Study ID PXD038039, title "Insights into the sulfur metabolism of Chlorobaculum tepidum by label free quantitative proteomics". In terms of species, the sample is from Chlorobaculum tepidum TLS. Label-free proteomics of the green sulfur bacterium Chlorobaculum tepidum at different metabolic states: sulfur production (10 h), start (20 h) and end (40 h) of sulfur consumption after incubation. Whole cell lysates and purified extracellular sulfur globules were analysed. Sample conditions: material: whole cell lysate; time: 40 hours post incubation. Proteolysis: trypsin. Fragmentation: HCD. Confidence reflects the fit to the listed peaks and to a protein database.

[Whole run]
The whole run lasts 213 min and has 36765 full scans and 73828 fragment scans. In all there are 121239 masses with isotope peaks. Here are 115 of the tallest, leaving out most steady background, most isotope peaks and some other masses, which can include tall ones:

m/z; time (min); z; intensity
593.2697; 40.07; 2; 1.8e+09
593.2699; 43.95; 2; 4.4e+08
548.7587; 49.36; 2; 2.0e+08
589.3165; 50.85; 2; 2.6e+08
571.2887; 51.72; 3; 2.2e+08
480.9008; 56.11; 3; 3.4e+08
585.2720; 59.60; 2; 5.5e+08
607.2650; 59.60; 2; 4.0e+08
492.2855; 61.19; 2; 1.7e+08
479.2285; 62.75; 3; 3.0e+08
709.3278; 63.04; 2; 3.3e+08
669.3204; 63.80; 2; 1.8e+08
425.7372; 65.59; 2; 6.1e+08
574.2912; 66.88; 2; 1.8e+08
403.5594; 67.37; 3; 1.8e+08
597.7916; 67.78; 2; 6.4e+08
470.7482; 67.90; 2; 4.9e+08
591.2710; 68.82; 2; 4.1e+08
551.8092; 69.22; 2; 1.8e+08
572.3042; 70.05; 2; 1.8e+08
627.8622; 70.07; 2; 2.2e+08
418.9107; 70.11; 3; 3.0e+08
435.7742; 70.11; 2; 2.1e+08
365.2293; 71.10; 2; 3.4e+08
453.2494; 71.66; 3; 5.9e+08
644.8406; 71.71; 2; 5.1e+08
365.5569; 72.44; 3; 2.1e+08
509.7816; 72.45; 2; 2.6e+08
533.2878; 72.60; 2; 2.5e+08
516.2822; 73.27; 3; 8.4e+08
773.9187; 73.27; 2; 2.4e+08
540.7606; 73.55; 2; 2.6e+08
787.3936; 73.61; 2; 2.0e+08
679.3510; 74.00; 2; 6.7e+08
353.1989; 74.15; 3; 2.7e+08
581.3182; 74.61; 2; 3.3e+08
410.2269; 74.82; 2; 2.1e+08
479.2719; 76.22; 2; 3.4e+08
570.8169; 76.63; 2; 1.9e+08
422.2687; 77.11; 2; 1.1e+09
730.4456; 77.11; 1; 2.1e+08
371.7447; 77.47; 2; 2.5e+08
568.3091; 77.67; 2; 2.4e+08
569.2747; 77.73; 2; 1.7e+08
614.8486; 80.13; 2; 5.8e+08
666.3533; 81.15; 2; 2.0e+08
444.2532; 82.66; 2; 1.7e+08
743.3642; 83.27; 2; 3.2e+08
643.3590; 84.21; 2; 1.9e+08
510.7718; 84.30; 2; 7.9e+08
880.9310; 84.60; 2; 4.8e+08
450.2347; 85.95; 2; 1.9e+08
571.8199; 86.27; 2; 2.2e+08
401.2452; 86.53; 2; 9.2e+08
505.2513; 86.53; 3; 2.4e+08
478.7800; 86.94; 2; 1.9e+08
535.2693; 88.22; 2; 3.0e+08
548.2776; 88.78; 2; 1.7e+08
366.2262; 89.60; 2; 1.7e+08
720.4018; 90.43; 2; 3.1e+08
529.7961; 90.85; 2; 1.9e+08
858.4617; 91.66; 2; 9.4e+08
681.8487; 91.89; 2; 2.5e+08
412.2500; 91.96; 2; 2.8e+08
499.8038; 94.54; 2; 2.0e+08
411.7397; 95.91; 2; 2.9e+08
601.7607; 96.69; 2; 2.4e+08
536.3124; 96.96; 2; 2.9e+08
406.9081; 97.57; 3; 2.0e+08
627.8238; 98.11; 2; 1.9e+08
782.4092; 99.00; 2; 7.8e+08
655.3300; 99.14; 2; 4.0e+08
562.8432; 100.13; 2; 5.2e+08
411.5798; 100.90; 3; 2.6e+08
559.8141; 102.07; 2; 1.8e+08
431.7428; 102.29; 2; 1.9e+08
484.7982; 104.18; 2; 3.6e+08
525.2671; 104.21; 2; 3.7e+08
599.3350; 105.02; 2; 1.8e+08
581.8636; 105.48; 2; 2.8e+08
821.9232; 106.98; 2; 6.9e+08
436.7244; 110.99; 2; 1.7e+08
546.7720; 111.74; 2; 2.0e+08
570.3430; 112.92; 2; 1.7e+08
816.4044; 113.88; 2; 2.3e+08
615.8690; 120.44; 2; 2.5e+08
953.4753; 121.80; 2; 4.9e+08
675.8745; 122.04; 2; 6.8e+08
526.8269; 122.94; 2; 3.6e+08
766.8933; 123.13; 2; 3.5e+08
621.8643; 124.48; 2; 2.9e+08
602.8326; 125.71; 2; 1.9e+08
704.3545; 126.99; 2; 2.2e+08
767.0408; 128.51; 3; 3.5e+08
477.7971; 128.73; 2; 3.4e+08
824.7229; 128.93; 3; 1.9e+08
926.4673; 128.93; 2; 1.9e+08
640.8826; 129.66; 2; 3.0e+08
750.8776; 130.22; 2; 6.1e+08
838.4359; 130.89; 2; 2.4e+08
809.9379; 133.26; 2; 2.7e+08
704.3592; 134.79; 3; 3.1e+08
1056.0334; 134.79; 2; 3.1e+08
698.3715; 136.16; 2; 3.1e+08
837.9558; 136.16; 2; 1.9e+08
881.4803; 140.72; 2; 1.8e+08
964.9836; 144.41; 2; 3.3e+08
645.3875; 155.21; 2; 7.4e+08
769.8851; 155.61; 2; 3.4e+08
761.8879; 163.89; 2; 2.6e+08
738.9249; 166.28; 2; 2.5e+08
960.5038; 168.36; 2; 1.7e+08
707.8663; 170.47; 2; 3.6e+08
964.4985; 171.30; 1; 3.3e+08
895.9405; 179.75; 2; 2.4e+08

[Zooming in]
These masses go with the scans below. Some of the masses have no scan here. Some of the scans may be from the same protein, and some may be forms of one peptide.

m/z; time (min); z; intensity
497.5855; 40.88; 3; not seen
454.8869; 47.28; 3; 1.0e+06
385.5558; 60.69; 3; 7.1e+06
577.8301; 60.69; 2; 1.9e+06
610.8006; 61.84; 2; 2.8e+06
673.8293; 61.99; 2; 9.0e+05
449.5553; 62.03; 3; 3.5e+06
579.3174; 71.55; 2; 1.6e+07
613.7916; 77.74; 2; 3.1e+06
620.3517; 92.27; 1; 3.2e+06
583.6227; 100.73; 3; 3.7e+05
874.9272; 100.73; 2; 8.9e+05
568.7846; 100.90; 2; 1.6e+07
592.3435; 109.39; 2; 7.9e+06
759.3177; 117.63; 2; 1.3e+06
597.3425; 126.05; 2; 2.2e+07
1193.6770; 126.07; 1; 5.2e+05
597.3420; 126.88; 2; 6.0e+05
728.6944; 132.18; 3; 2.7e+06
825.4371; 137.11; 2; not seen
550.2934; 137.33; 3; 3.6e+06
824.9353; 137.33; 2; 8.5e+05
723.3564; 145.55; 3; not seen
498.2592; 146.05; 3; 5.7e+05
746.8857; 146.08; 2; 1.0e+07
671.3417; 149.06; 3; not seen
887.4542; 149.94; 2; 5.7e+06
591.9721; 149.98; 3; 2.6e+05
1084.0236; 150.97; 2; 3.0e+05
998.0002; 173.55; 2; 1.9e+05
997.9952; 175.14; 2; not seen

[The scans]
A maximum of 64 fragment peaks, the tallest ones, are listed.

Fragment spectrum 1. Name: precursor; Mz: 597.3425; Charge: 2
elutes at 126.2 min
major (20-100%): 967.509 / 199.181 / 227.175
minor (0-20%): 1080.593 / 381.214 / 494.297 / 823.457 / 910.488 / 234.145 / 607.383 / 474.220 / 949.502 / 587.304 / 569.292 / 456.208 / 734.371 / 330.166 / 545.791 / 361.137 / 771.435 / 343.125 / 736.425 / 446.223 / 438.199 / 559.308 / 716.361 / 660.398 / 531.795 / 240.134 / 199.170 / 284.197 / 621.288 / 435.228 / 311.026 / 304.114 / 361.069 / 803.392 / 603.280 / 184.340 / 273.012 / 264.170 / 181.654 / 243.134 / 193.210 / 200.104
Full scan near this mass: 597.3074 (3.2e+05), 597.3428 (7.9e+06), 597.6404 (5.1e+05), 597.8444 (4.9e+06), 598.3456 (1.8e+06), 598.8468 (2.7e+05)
Annotated peaks:
234.15: y2 +SK
381.21: y3 +F
494.30: y4 +L
607.38: y5 +I
736.43: y6 +E
823.46: y7 +S
910.49: y8 +S
967.51: y9 +G
1080.59: y10 +L
227.18: b2 +LL
284.20: b3 +G
587.30: b6 +SSE
949.50: y9-H2O
531.80: y10-H2O++
569.29: b6-H2O
199.18: a2
559.31: a6
243.13: int(EI)
304.11: int(SSE)
330.17: int(SEI)
361.14: int(GSSE)
Leading candidate: LLGSSEILFSK
Est. probability: 0.99

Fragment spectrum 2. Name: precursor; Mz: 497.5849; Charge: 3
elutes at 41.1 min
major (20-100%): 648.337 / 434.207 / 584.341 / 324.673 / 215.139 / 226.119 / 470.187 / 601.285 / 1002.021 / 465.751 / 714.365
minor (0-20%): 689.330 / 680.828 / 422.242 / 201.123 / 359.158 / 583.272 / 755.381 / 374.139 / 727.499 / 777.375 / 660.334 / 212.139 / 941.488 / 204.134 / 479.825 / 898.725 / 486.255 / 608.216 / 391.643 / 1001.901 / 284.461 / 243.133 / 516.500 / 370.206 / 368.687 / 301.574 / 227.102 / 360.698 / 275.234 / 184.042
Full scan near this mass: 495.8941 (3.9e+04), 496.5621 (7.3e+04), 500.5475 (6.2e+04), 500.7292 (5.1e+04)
Annotated peaks:
422.24: y3 +M[Oxidation]KK
648.34: y5 +PE
324.67: y5++
777.38: y6 +E
689.33: y11++
243.13: b2 +IE
486.26: b4 +DK
601.29: b5 +D
714.37: b6 +I
584.34: y5-CH4SO
941.49: y8-CH4SO
583.27: b5-H2O
215.14: a2
359.16: int(DKD)
374.14: int(PEM[Oxidation])
Leading candidate: IEDKDIEPEM[Oxidation]KK
Est. probability: 0.99

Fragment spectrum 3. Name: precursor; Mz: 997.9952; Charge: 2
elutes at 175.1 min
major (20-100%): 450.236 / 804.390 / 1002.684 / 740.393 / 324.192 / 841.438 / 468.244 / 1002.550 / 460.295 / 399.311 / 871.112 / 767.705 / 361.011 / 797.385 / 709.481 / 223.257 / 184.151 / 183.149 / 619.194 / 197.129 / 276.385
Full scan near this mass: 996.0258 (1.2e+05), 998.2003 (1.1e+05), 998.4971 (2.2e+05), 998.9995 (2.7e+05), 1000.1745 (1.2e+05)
Annotated peaks:
450.24: y4
804.39: y7 +PEQ
324.19: b3 +[Gln->pyro-Glu]-QVL
468.24: b5 +SG
740.39: y7-CH4SO
841.44: y8-CH4SO
Leading candidate: [Gln->pyro-Glu]-QVLSGIAQYFTPEQM[Oxidation]VGK
Est. probability: 0.60
Alternatives: something unlisted, probability 0.40

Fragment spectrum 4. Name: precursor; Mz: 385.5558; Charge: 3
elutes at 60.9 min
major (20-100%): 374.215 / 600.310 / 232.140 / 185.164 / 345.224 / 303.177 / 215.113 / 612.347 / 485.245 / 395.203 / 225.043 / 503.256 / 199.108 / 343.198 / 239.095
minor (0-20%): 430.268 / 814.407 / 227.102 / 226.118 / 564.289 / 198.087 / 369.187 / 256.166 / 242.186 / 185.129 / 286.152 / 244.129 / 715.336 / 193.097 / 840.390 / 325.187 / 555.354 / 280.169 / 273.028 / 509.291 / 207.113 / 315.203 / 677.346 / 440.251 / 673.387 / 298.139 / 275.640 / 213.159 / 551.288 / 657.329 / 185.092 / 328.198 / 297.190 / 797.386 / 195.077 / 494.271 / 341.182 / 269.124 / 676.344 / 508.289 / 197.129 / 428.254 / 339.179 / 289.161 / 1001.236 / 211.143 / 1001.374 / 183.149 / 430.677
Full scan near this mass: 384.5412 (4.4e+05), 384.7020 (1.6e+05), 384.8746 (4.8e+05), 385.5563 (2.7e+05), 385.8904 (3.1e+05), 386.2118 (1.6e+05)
Annotated peaks:
232.14: y2 +GR
303.18: y3 +A
374.22: y4 +A
503.26: y5 +E
600.31: y6 +P
715.34: y7 +D
814.41: y8 +V
213.16: b2 +VI
555.35: b5 +KVD
215.11: y2-NH3
286.15: y3-NH3
485.25: y5-H2O
797.39: y8-NH3
185.16: a2
199.11: int(PE-CO)
227.10: int(PE)
242.19: int(IK)
298.14: int(PEA)
343.20: int(KVD)
440.25: int(KVDP)
Leading candidate: VIKVDPEAAGR
Est. probability: 0.99

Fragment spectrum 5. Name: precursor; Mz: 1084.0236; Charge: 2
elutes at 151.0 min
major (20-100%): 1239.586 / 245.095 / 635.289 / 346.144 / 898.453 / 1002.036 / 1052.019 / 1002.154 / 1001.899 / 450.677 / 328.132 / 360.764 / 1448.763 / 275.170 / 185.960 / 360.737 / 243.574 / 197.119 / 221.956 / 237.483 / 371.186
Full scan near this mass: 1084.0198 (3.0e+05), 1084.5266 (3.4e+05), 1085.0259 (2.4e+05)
Annotated peaks:
275.17: y2 +QK
1239.59: y10
635.29: b6-H2O
1052.02: prec-CH4SO++
328.13: int(PM[Oxidation]T-H2O)
346.14: int(PM[Oxidation]T)
Leading candidate: [Gln->pyro-Glu]-QPVPM[Oxidation]TFKPEITFDDFQK
Est. probability: 0.60
Alternatives: something unlisted, probability 0.40

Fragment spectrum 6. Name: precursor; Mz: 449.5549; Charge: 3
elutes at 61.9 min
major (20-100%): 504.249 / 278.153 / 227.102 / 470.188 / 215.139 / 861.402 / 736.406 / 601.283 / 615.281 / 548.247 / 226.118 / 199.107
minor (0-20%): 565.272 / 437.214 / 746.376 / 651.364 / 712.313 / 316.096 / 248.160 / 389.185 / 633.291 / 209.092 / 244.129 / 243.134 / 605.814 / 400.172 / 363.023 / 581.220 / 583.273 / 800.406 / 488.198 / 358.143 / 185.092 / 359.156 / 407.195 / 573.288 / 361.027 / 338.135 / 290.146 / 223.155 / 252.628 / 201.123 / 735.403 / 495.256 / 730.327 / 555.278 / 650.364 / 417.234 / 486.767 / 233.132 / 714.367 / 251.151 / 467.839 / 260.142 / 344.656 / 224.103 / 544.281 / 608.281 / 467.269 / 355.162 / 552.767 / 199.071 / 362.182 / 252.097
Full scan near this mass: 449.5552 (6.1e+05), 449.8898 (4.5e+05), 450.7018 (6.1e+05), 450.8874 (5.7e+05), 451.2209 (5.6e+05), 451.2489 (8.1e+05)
Relative to scan 2, this peptide measures about 144.09 Da lighter. The peaks in common include scan 2's b2, b5 and b6. Moved by the same mass, divided by the ion's charge: that scan's y3 to 278.15 (y2 here), y5 to 504.25 (y4 here), y5++ to 252.63 (y4++ here), y6 to 633.29 (y5 here).
Annotated peaks:
278.15: y2 +MK
407.20: y3 +E
504.25: y4 +P
252.63: y4++
633.29: y5 +E
746.38: y6 +I
861.40: y7 +D
495.26: y8++ +K
552.77: y9++ +D
243.13: b2 +IE
601.28: b5 +DKD
714.37: b6 +I
260.14: y2-H2O
389.19: y3-H2O
615.28: y5-H2O
608.28: y10-H2O++
583.27: b5-H2O
215.14: a2
573.29: a5
199.11: int(EP-CO)
209.09: int(EP-H2O)
227.10: int(EP)
244.13: int(DK)
358.14: int(PEM)
359.16: int(DKD)
488.20: int(EDKD)
Leading candidate: IEDKDIEPEMK
Est. probability: 0.99

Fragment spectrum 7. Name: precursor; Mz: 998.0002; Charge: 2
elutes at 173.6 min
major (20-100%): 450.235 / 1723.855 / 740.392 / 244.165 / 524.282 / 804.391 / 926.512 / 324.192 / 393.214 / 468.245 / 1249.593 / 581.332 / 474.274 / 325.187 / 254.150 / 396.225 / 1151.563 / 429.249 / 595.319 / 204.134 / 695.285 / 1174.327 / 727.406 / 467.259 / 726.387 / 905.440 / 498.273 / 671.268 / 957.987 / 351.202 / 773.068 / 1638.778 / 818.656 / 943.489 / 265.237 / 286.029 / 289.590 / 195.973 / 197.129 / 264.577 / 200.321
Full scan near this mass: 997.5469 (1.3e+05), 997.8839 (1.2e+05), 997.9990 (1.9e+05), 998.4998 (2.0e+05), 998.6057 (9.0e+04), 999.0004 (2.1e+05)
Annotated peaks:
204.13: y2 +GK
450.24: y4 +M[Oxidation]V
804.39: y7 +PEQ
905.44: y8 +T
324.19: b3 +[Gln->pyro-Glu]-QVL
468.25: b5 +SG
581.33: b6 +I
943.49: b9 +AQY
740.39: y7-CH4SO
393.21: b4-H2O
Leading candidate: [Gln->pyro-Glu]-QVLSGIAQYFTPEQM[Oxidation]VGK
Est. probability: 0.90

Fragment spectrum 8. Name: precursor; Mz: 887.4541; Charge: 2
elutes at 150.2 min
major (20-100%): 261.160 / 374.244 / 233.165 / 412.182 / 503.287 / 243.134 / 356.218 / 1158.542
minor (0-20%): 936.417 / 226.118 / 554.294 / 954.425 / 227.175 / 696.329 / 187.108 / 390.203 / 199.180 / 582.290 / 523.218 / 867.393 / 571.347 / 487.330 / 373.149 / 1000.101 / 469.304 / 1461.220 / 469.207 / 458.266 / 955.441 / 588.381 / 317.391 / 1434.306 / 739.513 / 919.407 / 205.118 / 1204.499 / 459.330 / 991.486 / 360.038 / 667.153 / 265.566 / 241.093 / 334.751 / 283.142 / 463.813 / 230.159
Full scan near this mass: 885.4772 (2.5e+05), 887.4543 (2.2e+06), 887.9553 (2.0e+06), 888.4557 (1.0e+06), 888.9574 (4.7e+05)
Annotated peaks:
205.12: y2 +VS
1158.54: y12
261.16: b2 +LF
374.24: b3 +L
487.33: b4 +L
187.11: y2-H2O
233.17: a2
459.33: a4
283.14: int(PQG)
356.22: int(LLE)
373.15: int(NGNS)
412.18: int(EPQG)
469.21: int(PQGEG)
503.29: int(FLLE)
582.29: int(PQGEGI)
Leading candidate: LFLLEPQGEGINGNSVS
Est. probability: 0.90

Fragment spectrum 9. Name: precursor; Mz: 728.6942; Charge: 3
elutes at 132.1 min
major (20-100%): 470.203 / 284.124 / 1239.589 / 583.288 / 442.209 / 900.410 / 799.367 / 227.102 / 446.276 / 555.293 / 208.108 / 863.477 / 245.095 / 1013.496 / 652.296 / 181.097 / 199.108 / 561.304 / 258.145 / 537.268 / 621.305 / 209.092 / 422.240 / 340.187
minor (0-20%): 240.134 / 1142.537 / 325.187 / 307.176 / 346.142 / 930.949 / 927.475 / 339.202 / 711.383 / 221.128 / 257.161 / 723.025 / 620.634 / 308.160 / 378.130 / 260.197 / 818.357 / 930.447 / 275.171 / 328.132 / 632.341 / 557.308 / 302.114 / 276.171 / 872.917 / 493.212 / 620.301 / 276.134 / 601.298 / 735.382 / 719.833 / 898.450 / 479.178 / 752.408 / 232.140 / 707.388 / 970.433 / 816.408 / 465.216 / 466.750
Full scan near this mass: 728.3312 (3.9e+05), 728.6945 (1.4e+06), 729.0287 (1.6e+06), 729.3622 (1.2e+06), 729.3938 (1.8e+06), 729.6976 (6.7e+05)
Annotated peaks:
275.17: y2 +QK
537.27: y4 +DF
652.30: y5 +D
799.37: y6 +F
900.41: y7 +T
1013.50: y8 +I
1142.54: y9 +E
1239.59: y10 +P
620.30: y10++
930.45: y15++
620.63: y15+++
325.19: b3 +QPV
422.24: b4 +P
257.16: y2-H2O
258.15: y2-NH3
898.45: y15-CH4SO++
208.11: b2-H2O
209.09: b2-NH3
307.18: b3-H2O
308.16: b3-NH3
927.48: b8-H2O
872.92: b15-H2O++
723.03: prec-NH3+++
328.13: int(PM[Oxidation]T-H2O)
340.19: int(PEI)
346.14: int(PM[Oxidation]T)
378.13: int(FDD)
479.18: int(TFDD)
493.21: int(PM[Oxidation]TF)
621.31: int(PM[Oxidation]TFK)
930.95: y15++ iso1
Leading candidate: QPVPM[Oxidation]TFKPEITFDDFQK
Est. probability: 0.99

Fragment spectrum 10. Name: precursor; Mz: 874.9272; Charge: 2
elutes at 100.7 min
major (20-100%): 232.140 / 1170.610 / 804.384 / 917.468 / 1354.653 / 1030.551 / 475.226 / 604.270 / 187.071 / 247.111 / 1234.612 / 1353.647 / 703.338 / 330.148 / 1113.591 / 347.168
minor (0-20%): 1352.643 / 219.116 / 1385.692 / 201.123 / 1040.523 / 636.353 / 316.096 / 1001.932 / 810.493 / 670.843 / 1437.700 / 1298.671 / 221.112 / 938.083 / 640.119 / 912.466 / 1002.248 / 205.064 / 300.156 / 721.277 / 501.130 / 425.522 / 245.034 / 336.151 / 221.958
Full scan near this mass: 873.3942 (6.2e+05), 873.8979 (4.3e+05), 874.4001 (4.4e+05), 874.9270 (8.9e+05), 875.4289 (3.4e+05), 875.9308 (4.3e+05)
Annotated peaks:
232.14: y2 +GR
347.17: y3 +D
475.23: y5 +GA
604.27: y6 +E
703.34: y7 +V
804.38: y8 +T
917.47: y9 +L
1030.55: y10 +I
1234.61: y12 +GM[Oxidation]
187.07: b2 +GE
300.16: b3 +L
1113.59: y11-CH4SO
1170.61: y12-CH4SO
1298.67: y13-CH4SO
1385.69: y14-CH4SO
201.12: int(LS)
205.06: int(GM[Oxidation])
Leading candidate: GELSQGM[Oxidation]ILTVEGADGR
Est. probability: 0.99

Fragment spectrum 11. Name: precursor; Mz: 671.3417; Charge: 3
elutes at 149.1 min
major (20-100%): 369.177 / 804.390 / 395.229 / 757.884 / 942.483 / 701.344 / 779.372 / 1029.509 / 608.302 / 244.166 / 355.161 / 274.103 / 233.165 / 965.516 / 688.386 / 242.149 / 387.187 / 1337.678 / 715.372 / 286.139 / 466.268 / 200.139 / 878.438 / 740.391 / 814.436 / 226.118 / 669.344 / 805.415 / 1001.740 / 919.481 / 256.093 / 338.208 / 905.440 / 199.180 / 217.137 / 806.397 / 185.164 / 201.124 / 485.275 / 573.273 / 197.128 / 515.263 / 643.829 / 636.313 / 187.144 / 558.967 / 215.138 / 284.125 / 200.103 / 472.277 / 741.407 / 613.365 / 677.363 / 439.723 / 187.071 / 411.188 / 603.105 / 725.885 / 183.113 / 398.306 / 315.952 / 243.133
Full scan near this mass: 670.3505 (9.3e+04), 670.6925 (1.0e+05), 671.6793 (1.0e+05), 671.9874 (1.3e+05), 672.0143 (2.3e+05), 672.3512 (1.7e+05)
Compared with scan 7, the neutral mass is about 17.02 Da heavier. The peaks in common include that scan's y7 and y8. Moved by the same mass: that scan's b5 to 485.28.
Annotated peaks:
804.39: y7
905.44: y8 +T
608.30: y10++ +YF
942.48: y17++
485.28: b5
740.39: y7-CH4SO
200.14: a2
Leading candidate: QVLSGIAQYFTPEQM[Oxidation]VGK
Est. probability: 0.90
Likely co-fragmented peptide: IGDTIIDGSISHQLEM[Oxidation]LR, charge 3, m/z 672.01; its peaks: b3 286.14, b4 387.19, y5 677.36, y8 1029.51, b13 1337.68

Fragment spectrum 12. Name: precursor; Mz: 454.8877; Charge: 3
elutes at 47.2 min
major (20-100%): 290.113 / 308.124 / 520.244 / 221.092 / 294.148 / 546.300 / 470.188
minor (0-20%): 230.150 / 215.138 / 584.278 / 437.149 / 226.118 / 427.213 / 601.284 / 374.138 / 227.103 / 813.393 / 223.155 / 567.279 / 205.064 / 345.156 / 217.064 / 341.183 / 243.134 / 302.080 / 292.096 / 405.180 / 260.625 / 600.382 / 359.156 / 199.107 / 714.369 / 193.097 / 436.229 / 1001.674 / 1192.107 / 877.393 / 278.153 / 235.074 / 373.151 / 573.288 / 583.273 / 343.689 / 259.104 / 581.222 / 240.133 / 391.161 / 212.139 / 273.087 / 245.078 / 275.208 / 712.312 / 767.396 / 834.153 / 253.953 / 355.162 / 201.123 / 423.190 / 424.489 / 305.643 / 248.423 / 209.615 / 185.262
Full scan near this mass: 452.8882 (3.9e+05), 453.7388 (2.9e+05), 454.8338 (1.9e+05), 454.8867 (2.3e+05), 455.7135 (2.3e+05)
Relative to scan 6, the neutral mass is about 16.00 Da heavier. Shared peaks include scan 6's b2, b5 and b6. Moved by the same mass, divided by the ion's charge: scan 6's y2 to 294.15, y3 to 423.19, y4 to 520.24, y4++ to 260.63, y7 to 877.39.
Annotated peaks:
294.15: y2 +M[Oxidation]K
423.19: y3 +E
520.24: y4 +P
260.63: y4++
877.39: y7 +DIE
243.13: b2 +IE
601.28: b5 +DKD
714.37: b6 +I
230.15: y2-CH4SO
405.18: y3-H2O
813.39: y7-CH4SO
583.27: b5-H2O
215.14: a2
573.29: a5
359.16: int(DKD)
374.14: int(PEM[Oxidation])
Leading candidate: IEDKDIEPEM[Oxidation]K
Est. probability: 0.99

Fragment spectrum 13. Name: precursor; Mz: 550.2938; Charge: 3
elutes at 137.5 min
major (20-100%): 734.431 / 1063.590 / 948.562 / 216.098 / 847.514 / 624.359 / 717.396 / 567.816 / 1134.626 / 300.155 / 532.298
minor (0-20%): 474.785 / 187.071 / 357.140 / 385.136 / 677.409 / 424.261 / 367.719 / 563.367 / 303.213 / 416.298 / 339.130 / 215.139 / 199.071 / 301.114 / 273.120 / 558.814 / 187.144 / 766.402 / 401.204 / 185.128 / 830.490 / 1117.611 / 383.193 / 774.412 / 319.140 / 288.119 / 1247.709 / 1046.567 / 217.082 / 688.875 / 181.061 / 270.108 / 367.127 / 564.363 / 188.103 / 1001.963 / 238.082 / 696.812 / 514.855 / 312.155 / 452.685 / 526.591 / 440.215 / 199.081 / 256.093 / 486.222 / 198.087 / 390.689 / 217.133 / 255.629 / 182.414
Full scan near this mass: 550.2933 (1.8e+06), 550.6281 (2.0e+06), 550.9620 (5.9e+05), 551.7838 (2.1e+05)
Annotated peaks:
303.21: y2 +KR
416.30: y3 +I
563.37: y4 +F
677.41: y5 +N
734.43: y6 +G
367.72: y6++
847.51: y7 +L
424.26: y7++
948.56: y8 +T
474.79: y8++
1063.59: y9 +D
532.30: y9++
1134.63: y10 +A
567.82: y10++
1247.71: y11 +L
624.36: y11++
688.88: y12++ +E
717.40: y13++ +G
774.41: y14++ +N
216.10: b2 +TN
273.12: b3 +G
830.49: y7-NH3
1046.57: y9-NH3
558.81: y10-H2O++
198.09: b2-H2O
199.07: b2-NH3
256.09: b3-NH3
385.14: b4-NH3
188.10: a2
185.13: int(LA)
187.07: int(GE)
187.14: int(TL-CO)
215.14: int(TL)
217.08: int(DT)
270.11: int(ADT-H2O)
288.12: int(ADT)
300.16: int(GEL)
301.11: int(NGE)
319.14: int(GNF)
401.20: int(LADT)
Leading candidate: TNGELADTLGNFIKR
Est. probability: 0.99

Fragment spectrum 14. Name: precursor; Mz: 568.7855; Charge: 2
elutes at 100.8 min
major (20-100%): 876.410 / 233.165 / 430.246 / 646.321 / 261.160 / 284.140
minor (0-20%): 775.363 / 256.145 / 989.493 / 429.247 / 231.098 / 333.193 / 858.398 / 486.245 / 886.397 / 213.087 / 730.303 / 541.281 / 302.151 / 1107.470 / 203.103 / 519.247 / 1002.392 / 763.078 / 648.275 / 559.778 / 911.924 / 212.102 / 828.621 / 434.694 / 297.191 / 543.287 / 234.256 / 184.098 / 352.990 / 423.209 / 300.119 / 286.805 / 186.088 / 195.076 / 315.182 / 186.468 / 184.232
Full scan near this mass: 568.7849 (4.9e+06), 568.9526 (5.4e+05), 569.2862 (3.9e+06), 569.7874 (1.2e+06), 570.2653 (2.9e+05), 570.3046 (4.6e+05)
Annotated peaks:
333.19: y2 +WK
430.25: y3 +P
646.32: y5 +SE
775.36: y6 +E
876.41: y7 +T
989.49: y8 +L
261.16: b2 +FL
315.18: y2-H2O
541.28: y4-H2O
858.40: y7-H2O
486.25: y8-H2O++
233.17: a2
559.78: prec-H2O++
203.10: int(TE-CO)
213.09: int(TE-H2O)
231.10: int(TE)
256.15: int(PW-CO)
284.14: int(PW)
Leading candidate: FLTESEPWK
Est. probability: 0.99

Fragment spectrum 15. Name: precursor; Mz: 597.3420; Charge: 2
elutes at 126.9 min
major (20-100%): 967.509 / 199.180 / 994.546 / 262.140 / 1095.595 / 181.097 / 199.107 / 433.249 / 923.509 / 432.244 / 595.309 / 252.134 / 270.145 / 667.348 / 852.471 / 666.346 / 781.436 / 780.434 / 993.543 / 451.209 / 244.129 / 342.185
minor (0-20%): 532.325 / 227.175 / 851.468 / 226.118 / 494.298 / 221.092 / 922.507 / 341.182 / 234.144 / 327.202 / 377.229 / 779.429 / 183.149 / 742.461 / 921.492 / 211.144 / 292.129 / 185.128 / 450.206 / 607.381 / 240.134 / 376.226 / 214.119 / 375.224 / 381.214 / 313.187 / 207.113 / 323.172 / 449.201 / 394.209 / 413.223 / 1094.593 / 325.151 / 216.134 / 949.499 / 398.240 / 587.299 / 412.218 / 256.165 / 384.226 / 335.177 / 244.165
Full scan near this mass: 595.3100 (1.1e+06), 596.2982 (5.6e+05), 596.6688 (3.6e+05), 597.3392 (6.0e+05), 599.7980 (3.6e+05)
Same precursor as scan 1. Recurring here: scan 1's b2, b6, y2, y3, y4, y5 and y9.
Annotated peaks:
234.14: y2 +SK
381.21: y3 +F
494.30: y4 +L
607.38: y5 +I
967.51: y9
227.18: b2 +LL
587.30: b6
216.13: y2-H2O
949.50: y9-H2O
199.18: a2
Leading candidate: LLGSSEILFSK
Est. probability: 0.99

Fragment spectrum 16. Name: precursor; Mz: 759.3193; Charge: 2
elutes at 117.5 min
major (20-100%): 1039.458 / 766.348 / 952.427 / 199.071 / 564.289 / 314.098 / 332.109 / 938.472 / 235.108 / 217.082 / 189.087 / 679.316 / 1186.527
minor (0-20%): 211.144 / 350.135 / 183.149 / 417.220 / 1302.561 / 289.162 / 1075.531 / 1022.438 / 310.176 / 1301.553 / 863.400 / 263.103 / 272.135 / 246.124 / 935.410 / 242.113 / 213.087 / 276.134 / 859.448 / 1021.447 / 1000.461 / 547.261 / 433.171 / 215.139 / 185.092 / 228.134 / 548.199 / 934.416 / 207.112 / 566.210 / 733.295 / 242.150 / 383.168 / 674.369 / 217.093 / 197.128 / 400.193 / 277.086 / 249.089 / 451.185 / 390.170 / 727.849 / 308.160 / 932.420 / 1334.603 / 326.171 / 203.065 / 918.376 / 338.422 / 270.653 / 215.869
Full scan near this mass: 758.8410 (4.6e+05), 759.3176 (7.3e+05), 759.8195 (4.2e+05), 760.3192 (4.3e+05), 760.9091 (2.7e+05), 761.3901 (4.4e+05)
Annotated peaks:
289.16: y2 +NR
417.22: y3 +Q
564.29: y4 +F
679.32: y5 +D
766.35: y6 +S
952.43: y7 +W
1039.46: y8 +S
1186.53: y9 +F
1301.55: y10 +D
217.08: b2 +DT
332.11: b3 +D
566.21: b5 +FS
272.14: y2-NH3
400.19: y3-NH3
547.26: y4-NH3
934.42: y7-H2O
1021.45: y8-H2O
1022.44: y8-NH3
199.07: b2-H2O
314.10: b3-H2O
548.20: b5-H2O
189.09: a2
203.07: int(SD)
207.11: int(FS-CO)
235.11: int(FS)
263.10: int(DF)
276.13: int(FQ)
350.14: int(DFS)
451.19: int(TDFS)
1302.56: y10 iso1
Leading candidate: DTDFSWSDFQNR
Est. probability: 0.99

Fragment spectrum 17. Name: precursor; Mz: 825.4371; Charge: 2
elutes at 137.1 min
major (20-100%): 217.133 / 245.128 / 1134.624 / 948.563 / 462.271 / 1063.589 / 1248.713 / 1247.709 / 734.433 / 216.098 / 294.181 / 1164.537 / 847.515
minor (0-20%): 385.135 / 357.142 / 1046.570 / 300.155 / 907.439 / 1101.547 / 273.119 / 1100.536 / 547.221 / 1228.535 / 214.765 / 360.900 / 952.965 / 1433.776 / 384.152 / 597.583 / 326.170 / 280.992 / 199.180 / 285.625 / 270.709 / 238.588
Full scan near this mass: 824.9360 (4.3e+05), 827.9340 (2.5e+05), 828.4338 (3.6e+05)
Annotated peaks:
734.43: y6
847.52: y7 +L
948.56: y8 +T
1063.59: y9 +D
1134.62: y10 +A
1247.71: y11 +L
1433.78: y13 +GE
216.10: b2 +TN
273.12: b3 +G
1046.57: y9-NH3
384.15: b4-H2O
385.14: b4-NH3
300.16: int(GEL)
1248.71: y11 iso1
Leading candidate: TNGELADTLGNFIKR picked at isotope +1
Est. probability: 0.99

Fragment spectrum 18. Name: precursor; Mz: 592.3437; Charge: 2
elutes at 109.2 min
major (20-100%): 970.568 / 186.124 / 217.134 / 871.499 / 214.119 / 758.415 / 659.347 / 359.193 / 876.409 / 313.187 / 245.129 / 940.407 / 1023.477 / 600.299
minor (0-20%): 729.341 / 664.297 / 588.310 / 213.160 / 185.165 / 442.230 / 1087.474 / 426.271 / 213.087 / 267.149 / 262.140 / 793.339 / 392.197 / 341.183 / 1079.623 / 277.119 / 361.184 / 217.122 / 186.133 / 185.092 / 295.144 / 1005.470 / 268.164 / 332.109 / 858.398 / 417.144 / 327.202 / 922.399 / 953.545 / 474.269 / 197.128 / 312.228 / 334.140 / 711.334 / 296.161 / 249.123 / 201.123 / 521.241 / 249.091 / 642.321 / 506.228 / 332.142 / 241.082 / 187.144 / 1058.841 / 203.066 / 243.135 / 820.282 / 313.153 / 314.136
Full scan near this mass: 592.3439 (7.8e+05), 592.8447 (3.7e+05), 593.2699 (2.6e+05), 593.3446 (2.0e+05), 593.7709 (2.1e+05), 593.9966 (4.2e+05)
Annotated peaks:
361.18: y3 +ADR
474.27: y4 +L
588.31: y5 +N
659.35: y6 +A
758.42: y7 +V
871.50: y8 +L
970.57: y9 +V
214.12: b2 +NV
313.19: b3 +V
426.27: b4 +L
642.32: y6-NH3
953.55: y9-NH3
296.16: b3-NH3
186.12: a2
185.17: int(VL-CO)
213.16: int(VL)
312.23: int(VVL)
Leading candidate: NVVLVANLADR
Est. probability: 0.99

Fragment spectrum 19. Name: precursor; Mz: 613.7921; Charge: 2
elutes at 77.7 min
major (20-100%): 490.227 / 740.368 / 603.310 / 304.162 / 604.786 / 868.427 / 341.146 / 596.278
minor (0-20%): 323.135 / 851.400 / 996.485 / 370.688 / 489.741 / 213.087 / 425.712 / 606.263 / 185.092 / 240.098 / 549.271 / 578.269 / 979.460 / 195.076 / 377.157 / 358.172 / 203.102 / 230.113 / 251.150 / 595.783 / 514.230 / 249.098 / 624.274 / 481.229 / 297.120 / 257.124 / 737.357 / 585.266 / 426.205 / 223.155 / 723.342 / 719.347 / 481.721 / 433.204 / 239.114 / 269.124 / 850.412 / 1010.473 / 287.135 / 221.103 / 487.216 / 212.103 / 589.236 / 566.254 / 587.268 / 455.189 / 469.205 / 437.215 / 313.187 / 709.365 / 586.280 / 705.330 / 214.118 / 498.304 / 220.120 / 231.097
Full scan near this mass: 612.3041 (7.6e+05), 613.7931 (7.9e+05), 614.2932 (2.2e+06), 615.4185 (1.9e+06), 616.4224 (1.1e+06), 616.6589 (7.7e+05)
Annotated peaks: no ion series assigned
Leading candidate: unidentified

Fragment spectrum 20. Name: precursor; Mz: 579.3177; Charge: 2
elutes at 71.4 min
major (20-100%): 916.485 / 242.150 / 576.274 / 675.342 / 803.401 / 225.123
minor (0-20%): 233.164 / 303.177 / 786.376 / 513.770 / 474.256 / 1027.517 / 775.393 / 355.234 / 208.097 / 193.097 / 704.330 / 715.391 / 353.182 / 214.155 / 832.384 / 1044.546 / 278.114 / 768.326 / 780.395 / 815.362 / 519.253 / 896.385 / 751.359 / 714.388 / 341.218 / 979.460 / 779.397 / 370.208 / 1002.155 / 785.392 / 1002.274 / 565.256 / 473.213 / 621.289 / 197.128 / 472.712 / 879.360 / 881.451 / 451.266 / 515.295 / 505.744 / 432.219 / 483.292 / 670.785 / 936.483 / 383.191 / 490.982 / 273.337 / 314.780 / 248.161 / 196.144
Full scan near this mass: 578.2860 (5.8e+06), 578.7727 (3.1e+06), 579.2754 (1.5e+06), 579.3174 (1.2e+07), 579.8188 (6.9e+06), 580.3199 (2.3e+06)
Annotated peaks:
303.18: y2 +QR
432.22: y3 +E
519.25: y4 +S
576.27: y5 +G
675.34: y6 +V
803.40: y7 +Q
916.49: y8 +L
1044.55: y9 +Q
242.15: b2 +LQ
355.23: b3 +L
483.29: b4 +Q
785.39: y7-H2O
786.38: y7-NH3
1027.52: y9-NH3
513.77: y9-H2O++
225.12: b2-NH3
214.16: a2
341.22: int(LQV)
370.21: int(QLQ)
Leading candidate: LQLQVGSEQR
Est. probability: 0.99

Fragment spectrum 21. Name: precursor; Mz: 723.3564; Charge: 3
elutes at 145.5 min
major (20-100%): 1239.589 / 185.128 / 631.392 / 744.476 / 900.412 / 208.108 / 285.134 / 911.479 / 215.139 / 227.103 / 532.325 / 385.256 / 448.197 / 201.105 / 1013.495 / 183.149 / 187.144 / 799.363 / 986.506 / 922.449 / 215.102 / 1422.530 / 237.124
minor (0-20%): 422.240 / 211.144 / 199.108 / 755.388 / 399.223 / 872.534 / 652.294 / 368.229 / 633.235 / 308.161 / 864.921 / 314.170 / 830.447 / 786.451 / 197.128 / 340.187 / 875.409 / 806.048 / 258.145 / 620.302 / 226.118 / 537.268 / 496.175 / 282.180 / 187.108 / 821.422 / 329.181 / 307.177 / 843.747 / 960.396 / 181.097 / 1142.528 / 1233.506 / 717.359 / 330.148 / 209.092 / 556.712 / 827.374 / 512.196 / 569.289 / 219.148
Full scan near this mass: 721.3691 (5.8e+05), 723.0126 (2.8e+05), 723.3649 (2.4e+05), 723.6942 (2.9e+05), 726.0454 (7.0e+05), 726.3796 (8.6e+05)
Compared with scan 9, the neutral mass is about 16.01 Da lighter. Shared peaks include scan 9's y4, y5, y6, y7, y8, y9, y10 and y10++. Shifted by that mass, divided by the ion's charge: scan 9's y15++ to 922.45.
Annotated peaks:
537.27: y4
652.29: y5 +D
799.36: y6 +F
900.41: y7 +T
1013.50: y8 +I
1142.53: y9 +E
1239.59: y10 +P
620.30: y10++
922.45: y15++
226.12: b2 +QP
422.24: b4 +VP
258.15: y2-NH3
208.11: b2-H2O
209.09: b2-NH3
307.18: b3-H2O
308.16: b3-NH3
911.48: b8-H2O
569.29: b10-H2O++
864.92: b15-H2O++
717.36: prec-H2O+++
330.15: int(PMT)
340.19: int(PEI)
Leading candidate: QPVPMTFKPEITFDDFQK
Est. probability: 0.90

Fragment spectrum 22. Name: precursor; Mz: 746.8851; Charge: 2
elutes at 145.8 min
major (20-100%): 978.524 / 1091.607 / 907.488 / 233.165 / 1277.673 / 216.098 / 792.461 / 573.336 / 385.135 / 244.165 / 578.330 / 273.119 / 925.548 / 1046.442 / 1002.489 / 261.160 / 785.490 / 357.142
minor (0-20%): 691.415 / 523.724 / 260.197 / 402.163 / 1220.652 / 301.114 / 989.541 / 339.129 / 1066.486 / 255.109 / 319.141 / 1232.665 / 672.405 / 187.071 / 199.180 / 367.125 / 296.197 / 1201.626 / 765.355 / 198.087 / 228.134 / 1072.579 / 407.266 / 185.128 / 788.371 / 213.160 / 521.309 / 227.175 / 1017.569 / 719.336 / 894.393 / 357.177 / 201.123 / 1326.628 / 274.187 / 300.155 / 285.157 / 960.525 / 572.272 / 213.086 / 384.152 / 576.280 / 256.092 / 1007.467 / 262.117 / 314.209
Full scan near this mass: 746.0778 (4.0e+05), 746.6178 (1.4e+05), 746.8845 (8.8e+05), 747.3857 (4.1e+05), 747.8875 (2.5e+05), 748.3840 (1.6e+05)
Compared with scan 13, this peptide measures about 156.10 Da lighter. Shared peaks include scan 13's b2 and b3. Moved by the same mass: that scan's y3 to 260.20 (y2 here), y4 to 407.27 (y3 here), y5 to 521.31 (y4 here), y6 to 578.33 (y5 here), y7 to 691.42 (y6 here).
Annotated peaks:
260.20: y2 +IK
407.27: y3 +F
521.31: y4 +N
578.33: y5 +G
691.42: y6 +L
792.46: y7 +T
907.49: y8 +D
978.52: y9 +A
1091.61: y10 +L
1220.65: y11 +E
1277.67: y12 +G
216.10: b2 +TN
273.12: b3 +G
402.16: b4 +E
198.09: b2-H2O
255.11: b3-H2O
256.09: b3-NH3
384.15: b4-H2O
385.14: b4-NH3
185.13: int(LA)
187.07: int(GE)
233.17: int(FI-CO)
261.16: int(FI)
262.12: int(NF)
285.16: int(LGN)
300.16: int(GEL)
301.11: int(NGE)
319.14: int(GNF)
Leading candidate: TNGELADTLGNFIK
Est. probability: 0.99

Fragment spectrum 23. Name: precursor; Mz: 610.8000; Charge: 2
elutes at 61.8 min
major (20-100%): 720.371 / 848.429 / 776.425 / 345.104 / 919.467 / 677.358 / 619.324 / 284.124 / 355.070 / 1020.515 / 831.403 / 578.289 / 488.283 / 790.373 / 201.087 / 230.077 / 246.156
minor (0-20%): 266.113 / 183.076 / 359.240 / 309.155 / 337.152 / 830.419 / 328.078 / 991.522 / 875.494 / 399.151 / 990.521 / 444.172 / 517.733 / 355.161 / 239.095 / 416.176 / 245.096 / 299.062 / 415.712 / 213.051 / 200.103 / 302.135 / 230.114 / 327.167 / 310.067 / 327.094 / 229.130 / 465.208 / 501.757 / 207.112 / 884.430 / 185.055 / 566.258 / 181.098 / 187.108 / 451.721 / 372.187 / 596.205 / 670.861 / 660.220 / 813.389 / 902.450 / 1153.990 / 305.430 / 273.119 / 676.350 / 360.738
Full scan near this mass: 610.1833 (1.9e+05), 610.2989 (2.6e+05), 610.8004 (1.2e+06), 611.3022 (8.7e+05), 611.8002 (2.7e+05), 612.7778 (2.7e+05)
Annotated peaks:
246.16: y2 +AR
359.24: y3 +I
488.28: y4 +E
619.32: y5 +M
720.37: y6 +T
848.43: y7 +Q
919.47: y8 +A
1020.52: y9 +T
201.09: b2 +EA
302.14: b3 +T
229.13: y2-NH3
830.42: y7-H2O
831.40: y7-NH3
415.71: y7-H2O++
451.72: y8-NH3++
501.76: y9-H2O++
183.08: b2-H2O
284.12: b3-H2O
355.16: b4-H2O
200.10: int(AQ)
230.11: int(QT)
372.19: int(ATAQ)
Leading candidate: EATAQTMEIAR
Est. probability: 0.99

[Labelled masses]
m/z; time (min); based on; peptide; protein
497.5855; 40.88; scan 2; IEDKDIEPEM[Oxidation]KK; metG
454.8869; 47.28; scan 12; IEDKDIEPEM[Oxidation]K; metG
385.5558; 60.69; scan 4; VIKVDPEAAGR; metG
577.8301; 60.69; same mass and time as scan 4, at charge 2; VIKVDPEAAGR; metG
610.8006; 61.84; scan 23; EATAQTMEIAR; metG
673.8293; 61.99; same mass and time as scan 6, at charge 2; IEDKDIEPEMK; metG
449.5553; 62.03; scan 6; IEDKDIEPEMK; metG
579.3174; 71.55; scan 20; LQLQVGSEQR; metG
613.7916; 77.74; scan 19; unassigned; -
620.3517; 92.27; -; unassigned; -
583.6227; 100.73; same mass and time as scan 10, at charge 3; GELSQGM[Oxidation]ILTVEGADGR; metG
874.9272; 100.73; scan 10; GELSQGM[Oxidation]ILTVEGADGR; metG
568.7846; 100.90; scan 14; FLTESEPWK; metG
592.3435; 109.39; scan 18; NVVLVANLADR; metG
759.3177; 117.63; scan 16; DTDFSWSDFQNR; metG
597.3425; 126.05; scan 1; LLGSSEILFSK; metG
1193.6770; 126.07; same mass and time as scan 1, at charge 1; LLGSSEILFSK; metG
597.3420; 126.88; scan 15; LLGSSEILFSK; metG
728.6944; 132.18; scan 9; QPVPM[Oxidation]TFKPEITFDDFQK; metG
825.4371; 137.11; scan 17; TNGELADTLGNFIKR picked at isotope +1; metG
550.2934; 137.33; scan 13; TNGELADTLGNFIKR; metG
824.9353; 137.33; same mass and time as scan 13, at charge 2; TNGELADTLGNFIKR; metG
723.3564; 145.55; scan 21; QPVPMTFKPEITFDDFQK; metG
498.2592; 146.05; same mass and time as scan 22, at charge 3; TNGELADTLGNFIK; metG
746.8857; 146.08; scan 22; TNGELADTLGNFIK; metG
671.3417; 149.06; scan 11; QVLSGIAQYFTPEQM[Oxidation]VGK; metG
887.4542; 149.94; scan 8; LFLLEPQGEGINGNSVS; metG
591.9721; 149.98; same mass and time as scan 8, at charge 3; LFLLEPQGEGINGNSVS; metG
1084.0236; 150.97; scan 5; [Gln->pyro-Glu]-QPVPM[Oxidation]TFKPEITFDDFQK (uncertain); metG, if the peptide is right
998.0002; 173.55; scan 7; [Gln->pyro-Glu]-QVLSGIAQYFTPEQM[Oxidation]VGK; metG
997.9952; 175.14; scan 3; [Gln->pyro-Glu]-QVLSGIAQYFTPEQM[Oxidation]VGK (uncertain); metG, if the peptide is right

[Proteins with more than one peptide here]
- Scans 1, 2, 4, 6, 7, 8, 9, 10, 11, 12, 13, 14, 15, 16, 17, 18, 20, 21, 22 and 23: 15 peptides of Methionine--tRNA ligase (metG, P59077). These scans cover residues 381-407, 454-464, 469-488, 550-572, 588-605, 628-666 and 670-703 of its 703 residues. Scans 3 and 5 may belong here too.